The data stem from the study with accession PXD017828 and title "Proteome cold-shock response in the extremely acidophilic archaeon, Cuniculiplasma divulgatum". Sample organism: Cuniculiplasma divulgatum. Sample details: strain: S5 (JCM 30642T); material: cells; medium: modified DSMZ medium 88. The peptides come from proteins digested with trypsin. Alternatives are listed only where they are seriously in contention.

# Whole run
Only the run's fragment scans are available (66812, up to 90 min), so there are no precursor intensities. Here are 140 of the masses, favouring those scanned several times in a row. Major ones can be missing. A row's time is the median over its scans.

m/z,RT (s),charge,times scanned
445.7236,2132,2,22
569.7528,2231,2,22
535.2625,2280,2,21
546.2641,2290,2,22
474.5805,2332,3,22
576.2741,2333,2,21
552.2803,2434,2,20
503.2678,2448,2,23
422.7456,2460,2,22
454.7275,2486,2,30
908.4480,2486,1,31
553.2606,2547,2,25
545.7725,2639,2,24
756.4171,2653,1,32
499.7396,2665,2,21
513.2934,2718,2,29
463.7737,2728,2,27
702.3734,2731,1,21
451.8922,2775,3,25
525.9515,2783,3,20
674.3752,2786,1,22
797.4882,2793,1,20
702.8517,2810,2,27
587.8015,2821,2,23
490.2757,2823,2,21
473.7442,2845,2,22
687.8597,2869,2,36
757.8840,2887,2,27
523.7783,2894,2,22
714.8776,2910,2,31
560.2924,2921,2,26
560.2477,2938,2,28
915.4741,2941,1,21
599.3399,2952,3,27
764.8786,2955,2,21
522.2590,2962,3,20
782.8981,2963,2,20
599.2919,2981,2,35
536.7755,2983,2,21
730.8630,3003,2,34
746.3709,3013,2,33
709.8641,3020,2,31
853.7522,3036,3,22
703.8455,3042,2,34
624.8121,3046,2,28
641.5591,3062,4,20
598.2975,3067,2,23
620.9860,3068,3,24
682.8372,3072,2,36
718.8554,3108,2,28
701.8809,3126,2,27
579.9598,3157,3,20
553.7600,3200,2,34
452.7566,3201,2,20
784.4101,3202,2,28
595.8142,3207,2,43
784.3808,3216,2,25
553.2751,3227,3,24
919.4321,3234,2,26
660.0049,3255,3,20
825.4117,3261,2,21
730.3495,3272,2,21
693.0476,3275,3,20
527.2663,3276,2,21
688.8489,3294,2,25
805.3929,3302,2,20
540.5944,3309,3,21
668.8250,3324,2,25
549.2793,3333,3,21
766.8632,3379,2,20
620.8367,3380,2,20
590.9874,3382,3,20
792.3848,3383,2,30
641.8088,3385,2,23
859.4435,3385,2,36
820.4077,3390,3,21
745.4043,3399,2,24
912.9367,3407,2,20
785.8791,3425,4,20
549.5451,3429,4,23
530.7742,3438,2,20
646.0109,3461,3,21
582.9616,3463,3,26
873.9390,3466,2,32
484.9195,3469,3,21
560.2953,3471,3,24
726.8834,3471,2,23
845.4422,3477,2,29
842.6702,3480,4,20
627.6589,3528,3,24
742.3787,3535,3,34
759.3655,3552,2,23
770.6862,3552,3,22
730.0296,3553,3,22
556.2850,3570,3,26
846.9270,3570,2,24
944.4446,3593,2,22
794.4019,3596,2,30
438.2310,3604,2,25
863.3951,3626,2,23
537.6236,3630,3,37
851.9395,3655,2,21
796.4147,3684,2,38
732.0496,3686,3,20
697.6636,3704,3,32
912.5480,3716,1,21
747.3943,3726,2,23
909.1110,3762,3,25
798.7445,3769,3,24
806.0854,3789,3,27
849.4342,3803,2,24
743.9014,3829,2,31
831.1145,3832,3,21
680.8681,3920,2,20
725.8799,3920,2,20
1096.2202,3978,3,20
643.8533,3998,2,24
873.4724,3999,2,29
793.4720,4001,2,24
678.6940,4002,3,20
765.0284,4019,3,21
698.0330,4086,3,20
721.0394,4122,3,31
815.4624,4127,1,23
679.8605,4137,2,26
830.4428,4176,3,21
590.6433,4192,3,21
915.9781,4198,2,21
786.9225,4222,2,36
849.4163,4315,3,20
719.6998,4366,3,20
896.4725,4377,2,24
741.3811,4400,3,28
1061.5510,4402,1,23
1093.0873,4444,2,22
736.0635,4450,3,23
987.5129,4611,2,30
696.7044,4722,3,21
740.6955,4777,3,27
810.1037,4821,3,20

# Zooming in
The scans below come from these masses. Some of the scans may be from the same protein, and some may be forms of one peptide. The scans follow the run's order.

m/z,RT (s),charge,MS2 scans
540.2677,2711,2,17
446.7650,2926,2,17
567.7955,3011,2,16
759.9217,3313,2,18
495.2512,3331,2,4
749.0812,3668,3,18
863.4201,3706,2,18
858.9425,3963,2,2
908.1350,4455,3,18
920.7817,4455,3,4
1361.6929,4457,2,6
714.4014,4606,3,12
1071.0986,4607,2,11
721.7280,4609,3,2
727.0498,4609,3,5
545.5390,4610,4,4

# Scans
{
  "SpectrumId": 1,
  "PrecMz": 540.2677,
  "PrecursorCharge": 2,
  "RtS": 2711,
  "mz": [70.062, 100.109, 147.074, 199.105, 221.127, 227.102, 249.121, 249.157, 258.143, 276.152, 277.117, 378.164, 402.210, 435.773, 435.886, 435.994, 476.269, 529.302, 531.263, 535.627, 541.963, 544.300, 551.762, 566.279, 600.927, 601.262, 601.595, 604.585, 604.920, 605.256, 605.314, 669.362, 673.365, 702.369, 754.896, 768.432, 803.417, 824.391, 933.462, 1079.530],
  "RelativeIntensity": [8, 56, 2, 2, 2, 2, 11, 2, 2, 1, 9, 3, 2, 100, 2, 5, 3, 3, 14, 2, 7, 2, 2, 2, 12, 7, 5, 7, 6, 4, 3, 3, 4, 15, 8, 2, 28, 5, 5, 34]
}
Candidate peptides:
  FETPESLEK - high, 99%
Peak annotations:
* 249.121 = a2+
* 258.143 = y2-H2O+
* 276.152 = y2+
* 277.117 = b2+
* 378.164 = b3+
* 402.210 = y7++
* 476.269 = y4+
* 531.263 = p-H2O++
* 605.314 = y5+
* 702.369 = y6+
* 803.417 = y7+

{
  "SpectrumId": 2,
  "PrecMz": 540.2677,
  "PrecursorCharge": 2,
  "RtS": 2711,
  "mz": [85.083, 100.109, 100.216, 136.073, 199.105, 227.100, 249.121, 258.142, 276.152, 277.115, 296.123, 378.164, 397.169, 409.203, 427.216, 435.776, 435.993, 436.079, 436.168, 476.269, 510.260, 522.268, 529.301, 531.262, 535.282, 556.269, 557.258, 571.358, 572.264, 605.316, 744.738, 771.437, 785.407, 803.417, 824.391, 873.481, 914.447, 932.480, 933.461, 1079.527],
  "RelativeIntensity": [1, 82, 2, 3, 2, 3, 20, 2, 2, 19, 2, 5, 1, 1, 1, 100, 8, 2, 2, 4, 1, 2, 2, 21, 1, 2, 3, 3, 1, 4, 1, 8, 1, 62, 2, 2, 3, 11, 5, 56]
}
Same precursor as scan 1 and at about the same time. Shared peaks include scan 1's b2+, b3+, y2+, y4+, y5+ and y7+.
Candidate peptides:
  FETPESLEK - high, 99%
Peak annotations:
* 249.121 = a2+
* 258.142 = y2-H2O+
* 276.152 = y2+
* 277.115 = b2+
* 378.164 = b3+
* 427.216 = internal-PESL
* 476.269 = y4+
* 531.262 = p-H2O++
* 605.316 = y5+
* 785.407 = y7-H2O+
* 803.417 = y7+
* 914.447 = y8-H2O+
* 1079.527 = p+

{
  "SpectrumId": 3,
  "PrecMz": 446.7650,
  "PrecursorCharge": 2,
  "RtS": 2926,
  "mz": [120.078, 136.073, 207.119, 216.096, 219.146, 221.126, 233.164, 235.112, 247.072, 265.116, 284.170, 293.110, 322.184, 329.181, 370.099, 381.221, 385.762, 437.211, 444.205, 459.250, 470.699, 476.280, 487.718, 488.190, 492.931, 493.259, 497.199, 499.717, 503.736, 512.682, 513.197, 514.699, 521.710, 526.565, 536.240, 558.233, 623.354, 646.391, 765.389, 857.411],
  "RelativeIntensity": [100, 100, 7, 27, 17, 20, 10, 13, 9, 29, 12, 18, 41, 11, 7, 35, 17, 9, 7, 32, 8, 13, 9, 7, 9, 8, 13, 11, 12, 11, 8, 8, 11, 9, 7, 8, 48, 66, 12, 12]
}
Candidate peptides:
  FVGIITSR - fairly high, 90%
Peak annotations:
* 219.146 = a2+
* 459.250 = y4-NH3+
* 476.280 = y4+
* 646.391 = y6+

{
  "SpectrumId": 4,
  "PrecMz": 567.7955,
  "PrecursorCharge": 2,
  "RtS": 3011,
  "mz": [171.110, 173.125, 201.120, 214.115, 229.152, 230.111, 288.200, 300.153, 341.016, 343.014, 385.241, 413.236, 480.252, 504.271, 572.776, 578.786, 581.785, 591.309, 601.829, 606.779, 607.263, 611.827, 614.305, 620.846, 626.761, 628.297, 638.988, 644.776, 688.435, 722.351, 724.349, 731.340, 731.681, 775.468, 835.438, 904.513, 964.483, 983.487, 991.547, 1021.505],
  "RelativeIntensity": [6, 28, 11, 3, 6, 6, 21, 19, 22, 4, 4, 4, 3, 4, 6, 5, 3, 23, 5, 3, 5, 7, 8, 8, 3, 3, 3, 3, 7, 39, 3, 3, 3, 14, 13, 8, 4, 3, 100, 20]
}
Candidate peptides:
  LGEIMSTDIR - high, 99%
Peak annotations:
* 171.110 = b2+
* 288.200 = y2+
* 300.153 = b3+
* 385.241 = a4+
* 413.236 = b4+
* 504.271 = y4+
* 591.309 = y5+
* 722.351 = y6+
* 835.438 = y7+
* 964.483 = y8+
* 1021.505 = y9+

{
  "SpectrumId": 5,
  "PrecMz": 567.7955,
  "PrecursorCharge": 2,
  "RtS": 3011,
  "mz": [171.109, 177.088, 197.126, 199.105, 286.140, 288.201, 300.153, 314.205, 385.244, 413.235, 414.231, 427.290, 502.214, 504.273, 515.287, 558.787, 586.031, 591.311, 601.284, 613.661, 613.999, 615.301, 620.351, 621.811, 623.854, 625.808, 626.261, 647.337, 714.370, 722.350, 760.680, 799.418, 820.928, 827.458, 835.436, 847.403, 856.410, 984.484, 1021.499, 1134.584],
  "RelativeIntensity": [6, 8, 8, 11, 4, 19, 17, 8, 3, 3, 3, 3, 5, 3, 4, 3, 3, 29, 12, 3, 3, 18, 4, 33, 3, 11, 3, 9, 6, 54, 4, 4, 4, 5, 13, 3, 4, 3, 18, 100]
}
The same precursor as scan 4 and at about the same time. The peaks in common include scan 4's b3+, b4+, y2+, y4+, y5+, y6+, y7+ and y9+.
Candidate peptides:
  LGEIMSTDIR - high, 99%
Peak annotations:
* 288.201 = y2+
* 300.153 = b3+
* 385.244 = a4+
* 413.235 = b4+
* 504.273 = y4+
* 558.787 = p-H2O++
* 591.311 = y5+
* 722.350 = y6+
* 835.436 = y7+
* 847.403 = b8+
* 1021.499 = y9+
* 1134.584 = p+

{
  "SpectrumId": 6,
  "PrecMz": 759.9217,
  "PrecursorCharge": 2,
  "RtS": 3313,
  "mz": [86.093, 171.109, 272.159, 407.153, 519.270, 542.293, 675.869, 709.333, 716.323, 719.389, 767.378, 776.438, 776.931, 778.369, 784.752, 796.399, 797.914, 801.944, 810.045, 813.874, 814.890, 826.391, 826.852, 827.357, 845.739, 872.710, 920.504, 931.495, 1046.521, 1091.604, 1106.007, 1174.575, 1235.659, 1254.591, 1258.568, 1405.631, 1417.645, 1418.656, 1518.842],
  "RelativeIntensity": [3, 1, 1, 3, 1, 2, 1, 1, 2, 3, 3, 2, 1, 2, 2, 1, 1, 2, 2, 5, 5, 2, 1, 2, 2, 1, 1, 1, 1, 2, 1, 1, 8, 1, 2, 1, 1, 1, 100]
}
Candidate peptides:
  VAIGSTASISITDVGK - fairly high, 90%
Peak annotations:
* 519.270 = y5+
* 719.389 = y7+
* 1091.604 = y11+
* 1235.659 = y13+
* 1518.842 = p+

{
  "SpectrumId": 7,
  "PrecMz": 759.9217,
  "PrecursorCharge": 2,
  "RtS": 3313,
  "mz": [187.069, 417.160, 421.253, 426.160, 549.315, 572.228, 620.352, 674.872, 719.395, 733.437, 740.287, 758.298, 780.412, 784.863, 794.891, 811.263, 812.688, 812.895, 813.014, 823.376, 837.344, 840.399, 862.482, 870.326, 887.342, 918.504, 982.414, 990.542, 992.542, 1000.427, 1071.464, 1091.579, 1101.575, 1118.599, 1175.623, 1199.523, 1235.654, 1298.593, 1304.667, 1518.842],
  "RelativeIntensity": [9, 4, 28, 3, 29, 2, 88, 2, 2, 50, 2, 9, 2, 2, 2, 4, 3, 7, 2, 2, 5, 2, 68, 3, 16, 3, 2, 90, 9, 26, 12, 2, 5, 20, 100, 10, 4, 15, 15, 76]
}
Candidate peptides:
  VAIGSTASISITDVGK - fairly high, 90%
Peak annotations:
* 674.872 = y14++
* 719.395 = y7+
* 990.542 = y10+
* 1091.579 = y11+
* 1235.654 = y13+
* 1518.842 = p+

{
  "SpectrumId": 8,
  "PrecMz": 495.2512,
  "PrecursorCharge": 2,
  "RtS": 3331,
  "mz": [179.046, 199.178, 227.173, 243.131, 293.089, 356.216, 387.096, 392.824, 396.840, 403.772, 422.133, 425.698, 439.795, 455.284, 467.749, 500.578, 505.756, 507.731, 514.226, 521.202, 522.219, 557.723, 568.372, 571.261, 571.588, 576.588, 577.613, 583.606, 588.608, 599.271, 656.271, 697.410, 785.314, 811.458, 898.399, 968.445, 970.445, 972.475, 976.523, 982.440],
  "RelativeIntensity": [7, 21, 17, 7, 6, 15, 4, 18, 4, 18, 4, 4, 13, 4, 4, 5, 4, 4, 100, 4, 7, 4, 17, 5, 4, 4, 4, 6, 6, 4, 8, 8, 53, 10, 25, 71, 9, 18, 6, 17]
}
Candidate peptides:
  ILELVENC(cam) - high, 99%
Peak annotations:
* 179.046 = y1+
* 199.178 = a2+
* 227.173 = b2+
* 293.089 = y2+
* 356.216 = b3+
* 422.133 = y3+
* 521.202 = y4+
* 568.372 = b5+
* 697.410 = b6+
* 811.458 = b7+

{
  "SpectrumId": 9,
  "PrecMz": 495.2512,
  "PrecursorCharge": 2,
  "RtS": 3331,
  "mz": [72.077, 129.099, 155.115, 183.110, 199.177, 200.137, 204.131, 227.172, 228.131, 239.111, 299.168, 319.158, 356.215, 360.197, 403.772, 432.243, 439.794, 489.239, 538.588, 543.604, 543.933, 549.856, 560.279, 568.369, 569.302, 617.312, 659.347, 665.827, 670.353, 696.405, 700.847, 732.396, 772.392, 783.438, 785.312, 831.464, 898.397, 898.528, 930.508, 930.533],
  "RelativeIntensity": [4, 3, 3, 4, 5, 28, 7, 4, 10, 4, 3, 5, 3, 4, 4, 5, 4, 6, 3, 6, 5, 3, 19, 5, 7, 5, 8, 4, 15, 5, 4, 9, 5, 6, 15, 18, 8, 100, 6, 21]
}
Candidate peptides: no reliable match

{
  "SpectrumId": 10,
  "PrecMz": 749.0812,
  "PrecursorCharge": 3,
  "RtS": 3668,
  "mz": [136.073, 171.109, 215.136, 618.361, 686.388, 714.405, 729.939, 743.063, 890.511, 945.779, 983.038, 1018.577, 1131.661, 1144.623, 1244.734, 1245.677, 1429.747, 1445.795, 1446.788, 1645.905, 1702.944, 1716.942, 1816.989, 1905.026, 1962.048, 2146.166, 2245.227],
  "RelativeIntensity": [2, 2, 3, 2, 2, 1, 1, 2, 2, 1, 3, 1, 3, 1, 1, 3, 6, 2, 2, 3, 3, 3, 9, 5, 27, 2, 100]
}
Against scan 6, the neutral mass is about 726.39 Da heavier. Moved by the same mass: scan 6's y5+ to 1245.677 (y11+ here), y7+ to 1445.795 (y13+ here), y13+ to 1962.048 (y19+ here).
Candidate peptides:
  VAIGSTASISITDVGKNEELLK - fairly high, 90%
Peak annotations:
* 1144.623 = y10+
* 1245.677 = y11+
* 1445.795 = y13+
* 1446.788 = y13+ 13C
* 1645.905 = y15+
* 1716.942 = y16+
* 1905.026 = y18+
* 1962.048 = y19+
* 2146.166 = y21+
* 2245.227 = p+

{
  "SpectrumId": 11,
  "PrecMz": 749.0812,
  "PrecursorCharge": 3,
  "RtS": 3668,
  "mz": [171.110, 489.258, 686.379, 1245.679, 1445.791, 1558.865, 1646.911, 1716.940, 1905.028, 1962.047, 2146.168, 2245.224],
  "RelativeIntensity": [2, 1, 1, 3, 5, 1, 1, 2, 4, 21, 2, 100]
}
Same precursor as scan 10 and at about the same time. Shared peaks include scan 10's y11+, y13+, y16+, y18+, y19+ and y21+.
Candidate peptides:
  VAIGSTASISITDVGKNEELLK - fairly high, 90%
Peak annotations:
* 171.110 = b2+
* 1245.679 = y11+
* 1445.791 = y13+
* 1558.865 = y14+
* 1716.940 = y16+
* 1905.028 = y18+
* 1962.047 = y19+
* 2146.168 = y21+
* 2245.224 = p+

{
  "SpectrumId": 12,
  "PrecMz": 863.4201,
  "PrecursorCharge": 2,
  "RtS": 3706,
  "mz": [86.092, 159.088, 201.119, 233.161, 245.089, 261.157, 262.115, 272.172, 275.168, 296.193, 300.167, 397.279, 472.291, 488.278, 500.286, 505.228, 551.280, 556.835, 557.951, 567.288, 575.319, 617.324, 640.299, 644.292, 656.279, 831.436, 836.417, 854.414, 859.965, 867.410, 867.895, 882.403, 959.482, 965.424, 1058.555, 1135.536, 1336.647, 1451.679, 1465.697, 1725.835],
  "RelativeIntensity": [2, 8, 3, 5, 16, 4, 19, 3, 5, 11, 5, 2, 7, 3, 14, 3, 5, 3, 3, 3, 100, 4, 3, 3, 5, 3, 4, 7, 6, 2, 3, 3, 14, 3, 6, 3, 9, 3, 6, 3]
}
Candidate peptides:
  IFEDYVENVENVAGK - high, 99%
Peak annotations:
* 233.161 = a2+
* 261.157 = b2+
* 275.168 = y3+
* 488.278 = y5+
* 505.228 = b4+
* 617.324 = y6+
* 854.414 = p-H2O++
* 959.482 = y9+
* 1058.555 = y10+
* 1336.647 = y12+
* 1451.679 = b12+
* 1465.697 = y13+
* 1725.835 = p+

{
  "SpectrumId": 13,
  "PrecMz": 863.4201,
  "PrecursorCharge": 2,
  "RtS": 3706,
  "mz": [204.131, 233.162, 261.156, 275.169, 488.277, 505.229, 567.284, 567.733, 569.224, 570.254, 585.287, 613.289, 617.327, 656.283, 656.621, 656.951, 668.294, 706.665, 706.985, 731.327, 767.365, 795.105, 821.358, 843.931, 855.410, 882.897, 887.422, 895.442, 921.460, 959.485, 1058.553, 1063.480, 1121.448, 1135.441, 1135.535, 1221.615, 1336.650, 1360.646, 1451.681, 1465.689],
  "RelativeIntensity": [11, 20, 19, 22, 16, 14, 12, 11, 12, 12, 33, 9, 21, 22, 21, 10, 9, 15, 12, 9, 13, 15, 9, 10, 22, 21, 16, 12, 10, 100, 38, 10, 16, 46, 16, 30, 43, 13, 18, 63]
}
The same precursor as scan 12 and at about the same time. The peaks in common include that scan's b12+, y3+, y5+, y6+, y9+, y10+, y12+ and y13+.
Candidate peptides:
  IFEDYVENVENVAGK - high, 99%
Peak annotations:
* 204.131 = y2+
* 233.162 = a2+
* 261.156 = b2+
* 275.169 = y3+
* 488.277 = y5+
* 505.229 = b4+
* 617.327 = y6+
* 668.294 = b5+
* 767.365 = b6+
* 959.485 = y9+
* 1058.553 = y10+
* 1221.615 = y11+
* 1336.650 = y12+
* 1451.681 = b12+
* 1465.689 = y13+

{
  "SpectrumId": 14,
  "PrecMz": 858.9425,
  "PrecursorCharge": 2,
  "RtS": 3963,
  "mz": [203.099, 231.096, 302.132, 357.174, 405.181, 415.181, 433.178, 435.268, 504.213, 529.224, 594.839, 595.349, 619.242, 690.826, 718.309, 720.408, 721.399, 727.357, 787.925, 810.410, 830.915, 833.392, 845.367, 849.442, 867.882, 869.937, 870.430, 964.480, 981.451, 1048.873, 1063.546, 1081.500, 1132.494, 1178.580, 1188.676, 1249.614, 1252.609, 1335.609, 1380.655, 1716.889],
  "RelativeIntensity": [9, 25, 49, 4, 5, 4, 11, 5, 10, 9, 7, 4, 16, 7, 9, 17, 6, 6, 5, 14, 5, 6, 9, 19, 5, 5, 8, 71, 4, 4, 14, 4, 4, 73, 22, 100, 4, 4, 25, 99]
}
Candidate peptides: no reliable match

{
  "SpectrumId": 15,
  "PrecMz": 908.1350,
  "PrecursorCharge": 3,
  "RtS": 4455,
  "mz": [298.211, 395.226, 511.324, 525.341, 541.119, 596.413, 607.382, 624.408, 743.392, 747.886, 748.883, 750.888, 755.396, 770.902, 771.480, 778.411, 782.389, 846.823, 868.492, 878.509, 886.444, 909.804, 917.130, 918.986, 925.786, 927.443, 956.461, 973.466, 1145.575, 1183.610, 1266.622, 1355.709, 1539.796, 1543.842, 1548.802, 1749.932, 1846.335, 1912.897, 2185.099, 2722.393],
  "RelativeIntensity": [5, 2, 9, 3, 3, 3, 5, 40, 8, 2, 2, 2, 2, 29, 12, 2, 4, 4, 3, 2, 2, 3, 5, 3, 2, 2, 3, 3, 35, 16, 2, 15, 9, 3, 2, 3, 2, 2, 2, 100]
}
Candidate peptides:
  VLNAEDIMSPIPSPLPEDLDVASATK - low, 60%
Peak annotations:
* 755.396 = b7+
* 886.444 = b8+
* 918.986 = y18++
* 973.466 = b9+
* 1145.575 = y11+
* 1183.610 = b11+
* 1355.709 = y13+
* 1539.796 = y15+
* 1749.932 = y17+
* 2722.393 = p+

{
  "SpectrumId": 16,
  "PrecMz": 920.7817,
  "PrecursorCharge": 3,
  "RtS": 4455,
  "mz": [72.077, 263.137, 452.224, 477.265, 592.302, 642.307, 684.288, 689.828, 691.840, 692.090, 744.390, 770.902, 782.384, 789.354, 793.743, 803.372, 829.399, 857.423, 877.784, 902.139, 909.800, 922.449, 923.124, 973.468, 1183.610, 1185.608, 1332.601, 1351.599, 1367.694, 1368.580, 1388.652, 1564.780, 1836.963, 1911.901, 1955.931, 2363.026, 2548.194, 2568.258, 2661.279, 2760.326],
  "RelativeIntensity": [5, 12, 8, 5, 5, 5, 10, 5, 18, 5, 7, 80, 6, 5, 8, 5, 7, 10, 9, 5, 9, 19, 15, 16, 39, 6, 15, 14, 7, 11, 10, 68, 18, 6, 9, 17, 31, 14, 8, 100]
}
Candidate peptides:
  VLNAEDIMSPIPSPLPEDLDVASATK, carrying a calcium ion in place of two protons (+37.947 Da) at an undetermined site - low, 40%
Peak annotations:
* 477.265 = y5+
* 642.307 = b6+
* 973.468 = b9+
* 1183.610 = b11+
* 1367.694 = b13+
* 2548.194 = y24+
* 2661.279 = y25+

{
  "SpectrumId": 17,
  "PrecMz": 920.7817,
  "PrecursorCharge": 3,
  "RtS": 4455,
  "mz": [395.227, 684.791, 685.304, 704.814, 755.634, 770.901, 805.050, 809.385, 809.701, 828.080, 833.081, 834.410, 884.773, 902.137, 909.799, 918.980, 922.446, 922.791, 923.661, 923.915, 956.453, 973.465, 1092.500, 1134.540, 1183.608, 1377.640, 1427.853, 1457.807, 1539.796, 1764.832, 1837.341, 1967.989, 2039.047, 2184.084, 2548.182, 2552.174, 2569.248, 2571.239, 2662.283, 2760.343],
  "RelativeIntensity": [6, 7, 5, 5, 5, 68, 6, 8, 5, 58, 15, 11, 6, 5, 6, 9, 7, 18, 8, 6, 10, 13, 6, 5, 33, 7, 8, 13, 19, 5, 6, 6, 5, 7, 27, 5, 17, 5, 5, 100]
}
Candidate peptides:
  VLNAEDIMSPIPSPLPEDLDVASATK with a calcium ion in place of two protons (+37.947 Da); the site is not settled - very low, 35%
Peak annotations:
* 956.453 = b9-NH3+
* 973.465 = b9+
* 1183.608 = b11+
* 2548.182 = y24+
* 2760.343 = p+

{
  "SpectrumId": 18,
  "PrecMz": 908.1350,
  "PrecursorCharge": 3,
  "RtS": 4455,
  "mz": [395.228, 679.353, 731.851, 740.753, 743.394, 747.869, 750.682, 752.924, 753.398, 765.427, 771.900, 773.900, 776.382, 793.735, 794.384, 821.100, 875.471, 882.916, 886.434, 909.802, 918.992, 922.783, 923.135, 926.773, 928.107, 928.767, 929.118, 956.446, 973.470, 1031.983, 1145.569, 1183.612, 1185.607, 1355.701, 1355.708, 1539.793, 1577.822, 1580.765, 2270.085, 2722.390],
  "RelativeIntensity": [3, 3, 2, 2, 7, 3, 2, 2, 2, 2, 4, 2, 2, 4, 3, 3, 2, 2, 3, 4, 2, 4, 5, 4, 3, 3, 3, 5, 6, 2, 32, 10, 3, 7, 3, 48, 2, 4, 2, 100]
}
Candidate peptides:
  VLNAEDIMSPIPSPLPEDLDVASATK - low, 60%
Peak annotations:
* 395.228 = internal-SPIP
* 875.471 = y17++
* 886.434 = b8+
* 918.992 = y18++
* 956.446 = b9-NH3+
* 973.470 = b9+
* 1145.569 = y11+
* 1183.612 = b11+
* 1355.708 = y13+
* 1539.793 = y15+
* 1577.822 = b15+
* 2722.390 = p+

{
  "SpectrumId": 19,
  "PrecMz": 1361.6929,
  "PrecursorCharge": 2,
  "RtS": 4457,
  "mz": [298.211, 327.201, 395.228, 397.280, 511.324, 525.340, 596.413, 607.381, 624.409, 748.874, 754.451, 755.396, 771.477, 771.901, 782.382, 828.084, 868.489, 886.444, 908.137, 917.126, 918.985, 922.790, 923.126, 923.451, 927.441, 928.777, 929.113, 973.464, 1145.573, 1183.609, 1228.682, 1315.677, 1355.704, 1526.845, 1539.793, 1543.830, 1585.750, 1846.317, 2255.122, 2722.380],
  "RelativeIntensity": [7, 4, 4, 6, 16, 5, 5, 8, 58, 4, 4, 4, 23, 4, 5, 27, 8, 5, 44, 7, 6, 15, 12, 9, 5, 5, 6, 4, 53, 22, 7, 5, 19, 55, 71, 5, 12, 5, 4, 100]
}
Candidate peptides:
  VLNAEDIMSPIPSPLPEDLDVASATK - fairly high, 90%
Peak annotations:
* 327.201 = b3+
* 395.228 = internal-SPIP
* 755.396 = b7+
* 886.444 = b8+
* 918.985 = y18++
* 973.464 = b9+
* 1145.573 = y11+
* 1183.609 = b11+
* 1355.704 = y13+
* 1539.793 = y15+
* 2722.380 = p+

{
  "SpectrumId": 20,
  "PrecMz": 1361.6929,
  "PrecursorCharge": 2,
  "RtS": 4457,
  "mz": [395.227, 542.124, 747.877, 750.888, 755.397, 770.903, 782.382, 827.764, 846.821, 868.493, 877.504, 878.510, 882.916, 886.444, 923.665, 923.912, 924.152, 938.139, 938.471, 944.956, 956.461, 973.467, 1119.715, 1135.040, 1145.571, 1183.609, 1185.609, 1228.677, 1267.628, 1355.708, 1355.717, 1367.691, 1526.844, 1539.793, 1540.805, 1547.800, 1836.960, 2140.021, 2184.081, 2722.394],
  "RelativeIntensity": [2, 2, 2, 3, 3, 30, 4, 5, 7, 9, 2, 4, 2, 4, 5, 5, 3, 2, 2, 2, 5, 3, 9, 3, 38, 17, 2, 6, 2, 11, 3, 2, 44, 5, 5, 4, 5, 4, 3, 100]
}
The same precursor as scan 19 and at about the same time. The peaks in common include that scan's b7+, b8+, b9+, b11+, y11+, y13+ and y15+.
Candidate peptides:
  VLNAEDIMSPIPSPLPEDLDVASATK - low, 60%
Peak annotations:
* 395.227 = internal-SPIP
* 755.397 = b7+
* 886.444 = b8+
* 973.467 = b9+
* 1145.571 = y11+
* 1183.609 = b11+
* 1355.708 = y13+
* 1367.691 = b13+
* 1539.793 = y15+
* 1540.805 = y15+ 13C
* 1836.960 = y18+
* 2722.394 = p+

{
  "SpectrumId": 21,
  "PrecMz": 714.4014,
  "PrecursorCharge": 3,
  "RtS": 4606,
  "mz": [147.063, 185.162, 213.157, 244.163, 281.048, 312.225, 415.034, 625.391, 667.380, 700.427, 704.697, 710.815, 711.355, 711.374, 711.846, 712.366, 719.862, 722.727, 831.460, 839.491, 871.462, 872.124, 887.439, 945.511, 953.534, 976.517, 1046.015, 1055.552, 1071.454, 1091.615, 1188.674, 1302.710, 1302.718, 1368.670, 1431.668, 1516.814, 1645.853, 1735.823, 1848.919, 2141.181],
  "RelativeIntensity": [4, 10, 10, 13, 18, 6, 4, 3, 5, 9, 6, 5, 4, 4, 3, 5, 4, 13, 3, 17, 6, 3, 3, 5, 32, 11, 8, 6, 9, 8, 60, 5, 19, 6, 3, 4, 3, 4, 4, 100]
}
Candidate peptides:
  LVVIAEDVNPPEVVYFIPK - high, 99%
Peak annotations:
* 185.162 = a2+
* 213.157 = b2+
* 244.163 = y2+
* 312.225 = b3+
* 625.391 = b6+
* 667.380 = y5+
* 839.491 = b8+
* 953.534 = b9+
* 1091.615 = y9+
* 1188.674 = y10+
* 1302.710 = y11+
* 1516.814 = y13+
* 1645.853 = y14+
* 2141.181 = p+

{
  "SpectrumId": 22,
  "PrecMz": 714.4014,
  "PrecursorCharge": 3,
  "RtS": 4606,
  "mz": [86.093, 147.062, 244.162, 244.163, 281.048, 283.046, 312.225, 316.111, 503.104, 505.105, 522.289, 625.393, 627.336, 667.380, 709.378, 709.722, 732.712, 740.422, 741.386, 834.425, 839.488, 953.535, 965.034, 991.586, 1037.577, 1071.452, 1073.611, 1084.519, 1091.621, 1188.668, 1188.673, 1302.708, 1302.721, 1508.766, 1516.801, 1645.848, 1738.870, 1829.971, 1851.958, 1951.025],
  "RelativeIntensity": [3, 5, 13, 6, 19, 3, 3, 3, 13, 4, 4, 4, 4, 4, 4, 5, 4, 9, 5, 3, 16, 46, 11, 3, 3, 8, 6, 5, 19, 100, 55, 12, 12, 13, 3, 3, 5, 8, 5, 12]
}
Same precursor as scan 21 and at about the same time. The peaks in common include scan 21's b9+, y2+, y5+, y9+, y10+, y11+, y13+ and y14+.
Candidate peptides:
  LVVIAEDVNPPEVVYFIPK - high, 99%
Peak annotations:
* 244.163 = y2+
* 312.225 = b3+
* 522.289 = internal-PPEVV
* 625.393 = b6+
* 667.380 = y5+
* 740.422 = b7+
* 839.488 = b8+
* 953.535 = b9+
* 965.034 = y17++
* 1073.611 = y9-H2O+
* 1091.621 = y9+
* 1188.668 = y10+
* 1302.708 = y11+
* 1516.801 = y13+
* 1645.848 = y14+
* 1829.971 = y16+

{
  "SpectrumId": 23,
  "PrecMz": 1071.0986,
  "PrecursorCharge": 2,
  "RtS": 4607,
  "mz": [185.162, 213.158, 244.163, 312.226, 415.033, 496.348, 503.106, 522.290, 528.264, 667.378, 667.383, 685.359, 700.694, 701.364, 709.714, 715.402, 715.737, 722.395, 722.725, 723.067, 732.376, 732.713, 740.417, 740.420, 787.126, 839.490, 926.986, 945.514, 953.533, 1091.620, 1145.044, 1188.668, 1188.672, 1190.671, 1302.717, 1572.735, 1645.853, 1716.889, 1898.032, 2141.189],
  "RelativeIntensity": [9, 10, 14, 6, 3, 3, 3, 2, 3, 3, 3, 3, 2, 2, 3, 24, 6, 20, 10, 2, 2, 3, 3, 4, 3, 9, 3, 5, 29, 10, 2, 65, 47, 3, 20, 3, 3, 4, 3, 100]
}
Same neutral mass as scan 21, at another charge and at about the same time. Recurring here: that scan's b8+, b9+, y2+, y5+, y9+, y10+, y11+ and y14+.
Candidate peptides:
  LVVIAEDVNPPEVVYFIPK - high, 99%
Peak annotations:
* 185.162 = a2+
* 213.158 = b2+
* 244.163 = y2+
* 312.226 = b3+
* 496.348 = b5+
* 522.290 = internal-PPEVV
* 667.383 = y5+
* 685.359 = internal-PPEVVY
* 740.420 = b7+
* 839.490 = b8+
* 953.533 = b9+
* 1091.620 = y9+
* 1188.668 = y10+
* 1302.717 = y11+
* 1645.853 = y14+
* 1716.889 = y15+
* 1898.032 = b17+
* 2141.189 = p+

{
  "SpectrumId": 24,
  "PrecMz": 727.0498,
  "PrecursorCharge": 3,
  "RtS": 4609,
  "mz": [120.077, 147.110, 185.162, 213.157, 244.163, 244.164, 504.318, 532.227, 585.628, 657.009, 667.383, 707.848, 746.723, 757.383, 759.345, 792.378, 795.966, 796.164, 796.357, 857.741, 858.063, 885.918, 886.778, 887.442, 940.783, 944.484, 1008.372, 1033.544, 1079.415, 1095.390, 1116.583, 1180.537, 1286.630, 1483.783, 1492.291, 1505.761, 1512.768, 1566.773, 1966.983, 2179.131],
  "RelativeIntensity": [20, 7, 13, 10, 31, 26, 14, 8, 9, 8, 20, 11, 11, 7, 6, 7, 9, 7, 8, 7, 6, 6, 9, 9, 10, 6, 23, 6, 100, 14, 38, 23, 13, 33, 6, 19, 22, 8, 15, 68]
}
Candidate peptides:
  LVVIAEDVNPPEVVYFIPK with a calcium ion in place of two protons (+37.947 Da) (unlocalised) - low, 40%
Peak annotations:
* 147.110 = y1+
* 185.162 = a2+
* 213.157 = b2+
* 244.164 = y2+
* 504.318 = y4+
* 667.383 = y5+
* 1033.544 = y18++
* 1512.768 = b14+
* 1966.983 = y17+
* 2179.131 = p+

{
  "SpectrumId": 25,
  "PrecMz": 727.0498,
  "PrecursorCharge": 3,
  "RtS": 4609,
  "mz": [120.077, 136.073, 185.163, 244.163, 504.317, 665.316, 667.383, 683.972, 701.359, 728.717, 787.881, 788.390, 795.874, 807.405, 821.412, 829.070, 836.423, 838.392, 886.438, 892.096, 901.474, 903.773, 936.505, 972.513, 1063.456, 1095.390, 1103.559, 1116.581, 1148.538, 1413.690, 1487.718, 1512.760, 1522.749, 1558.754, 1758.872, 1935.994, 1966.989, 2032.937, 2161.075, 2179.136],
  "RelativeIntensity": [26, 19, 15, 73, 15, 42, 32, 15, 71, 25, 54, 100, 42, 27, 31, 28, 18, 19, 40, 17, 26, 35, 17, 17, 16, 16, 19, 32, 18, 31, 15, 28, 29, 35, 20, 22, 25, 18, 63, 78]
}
Candidate peptides: unknown

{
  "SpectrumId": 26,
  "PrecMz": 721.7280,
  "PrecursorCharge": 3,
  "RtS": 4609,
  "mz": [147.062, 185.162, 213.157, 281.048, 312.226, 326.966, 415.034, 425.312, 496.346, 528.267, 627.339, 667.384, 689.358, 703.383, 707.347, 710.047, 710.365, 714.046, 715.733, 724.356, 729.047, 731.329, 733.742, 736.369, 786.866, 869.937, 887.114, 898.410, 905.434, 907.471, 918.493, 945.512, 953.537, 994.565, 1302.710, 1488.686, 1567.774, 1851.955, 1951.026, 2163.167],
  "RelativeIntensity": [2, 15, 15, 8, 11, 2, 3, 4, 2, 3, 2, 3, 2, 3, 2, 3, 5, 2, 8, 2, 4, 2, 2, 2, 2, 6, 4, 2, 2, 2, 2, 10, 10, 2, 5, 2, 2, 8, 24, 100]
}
Candidate peptides:
  LVVIAEDVNPPEVVYFIPK, carrying a sodium ion in place of a proton (+21.982 Da) at an undetermined site - low, 40%
Peak annotations:
* 185.162 = a2+
* 213.157 = b2+
* 312.226 = b3+
* 425.312 = b4+
* 496.346 = b5+
* 667.384 = y5+
* 715.733 = p-H2O+++
* 869.937 = y15++
* 994.565 = y8+
* 1302.710 = y11+
* 1851.955 = y16+
* 1951.026 = y17+
* 2163.167 = p+

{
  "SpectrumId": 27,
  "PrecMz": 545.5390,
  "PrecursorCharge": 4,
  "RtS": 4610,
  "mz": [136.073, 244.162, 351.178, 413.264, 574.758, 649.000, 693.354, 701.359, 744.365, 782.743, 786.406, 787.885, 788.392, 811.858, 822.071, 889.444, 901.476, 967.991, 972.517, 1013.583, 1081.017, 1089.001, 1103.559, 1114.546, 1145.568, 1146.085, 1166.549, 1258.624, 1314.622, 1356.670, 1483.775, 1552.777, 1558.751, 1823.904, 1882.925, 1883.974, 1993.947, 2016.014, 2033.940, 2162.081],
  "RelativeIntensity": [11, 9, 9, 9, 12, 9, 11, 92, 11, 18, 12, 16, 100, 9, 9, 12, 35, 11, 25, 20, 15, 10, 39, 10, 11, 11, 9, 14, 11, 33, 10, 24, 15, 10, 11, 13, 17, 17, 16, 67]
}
Candidate peptides: unassigned

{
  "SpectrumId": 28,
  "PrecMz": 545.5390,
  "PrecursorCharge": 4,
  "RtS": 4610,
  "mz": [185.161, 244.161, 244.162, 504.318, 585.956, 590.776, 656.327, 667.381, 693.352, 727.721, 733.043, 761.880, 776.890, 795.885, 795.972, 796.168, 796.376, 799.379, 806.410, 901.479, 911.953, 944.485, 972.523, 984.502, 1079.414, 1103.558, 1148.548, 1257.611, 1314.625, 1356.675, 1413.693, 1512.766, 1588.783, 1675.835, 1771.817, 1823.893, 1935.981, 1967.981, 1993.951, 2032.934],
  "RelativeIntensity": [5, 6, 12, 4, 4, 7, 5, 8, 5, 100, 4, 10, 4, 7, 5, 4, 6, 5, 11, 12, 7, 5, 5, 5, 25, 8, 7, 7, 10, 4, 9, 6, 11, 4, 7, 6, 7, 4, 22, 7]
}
Candidate peptides: not identified

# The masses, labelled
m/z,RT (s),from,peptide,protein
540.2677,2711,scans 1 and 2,FETPESLEK,rpl7ae
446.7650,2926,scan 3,FVGIITSR,CBS domain protein (A0A1N5UWN0)
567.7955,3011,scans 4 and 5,LGEIMSTDIR,CBS domain protein (A0A1N5UWN0)
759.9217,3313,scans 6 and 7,VAIGSTASISITDVGK,rpl7ae
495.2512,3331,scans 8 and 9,ILELVENC(cam),rpl7ae
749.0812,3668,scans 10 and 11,VAIGSTASISITDVGKNEELLK,rpl7ae
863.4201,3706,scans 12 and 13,IFEDYVENVENVAGK,CBS domain protein (A0A1N5UWN0)
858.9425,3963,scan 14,no label,-
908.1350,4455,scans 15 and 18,VLNAEDIMSPIPSPLPEDLDVASATK (uncertain),"CBS domain protein (A0A1N5UWN0), if the peptide is right"
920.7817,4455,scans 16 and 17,"VLNAEDIMSPIPSPLPEDLDVASATK, carrying a calcium ion in place of two protons (+37.947 Da) at an undetermined site (only a guess)","CBS domain protein (A0A1N5UWN0), if the peptide is right"
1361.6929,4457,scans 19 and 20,VLNAEDIMSPIPSPLPEDLDVASATK,CBS domain protein (A0A1N5UWN0)
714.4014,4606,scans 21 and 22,LVVIAEDVNPPEVVYFIPK,rpl7ae
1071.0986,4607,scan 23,LVVIAEDVNPPEVVYFIPK,rpl7ae
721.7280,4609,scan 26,"LVVIAEDVNPPEVVYFIPK and a sodium ion in place of a proton (+21.982 Da), position not fixed by the fragments (only a guess)","rpl7ae, if the peptide is right"
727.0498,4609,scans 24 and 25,"LVVIAEDVNPPEVVYFIPK plus a calcium ion in place of two protons (+37.947 Da), site not determined (only a guess)","rpl7ae, if the peptide is right"
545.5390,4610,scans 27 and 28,no label,-

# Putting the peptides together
- Scans 1, 2, 6, 7, 8, 10, 11, 21, 22 and 23: 5 peptides of Large ribosomal subunit protein eL8 (rpl7ae, A0A1N5VGH3). These scans cover residues 9-17, 19-26, 50-68 and 90-111 of its 122 residues. Scans 24 and 26 may belong here too.
- Scans 3, 4, 5, 12, 13 and 19: 4 peptides of CBS domain protein (CPM_1137, A0A1N5UWN0). These scans cover residues 2-27, 70-79, 110-117 and 122-136 of its 140 residues. Scans 15, 16, 17, 18 and 20 may belong here too.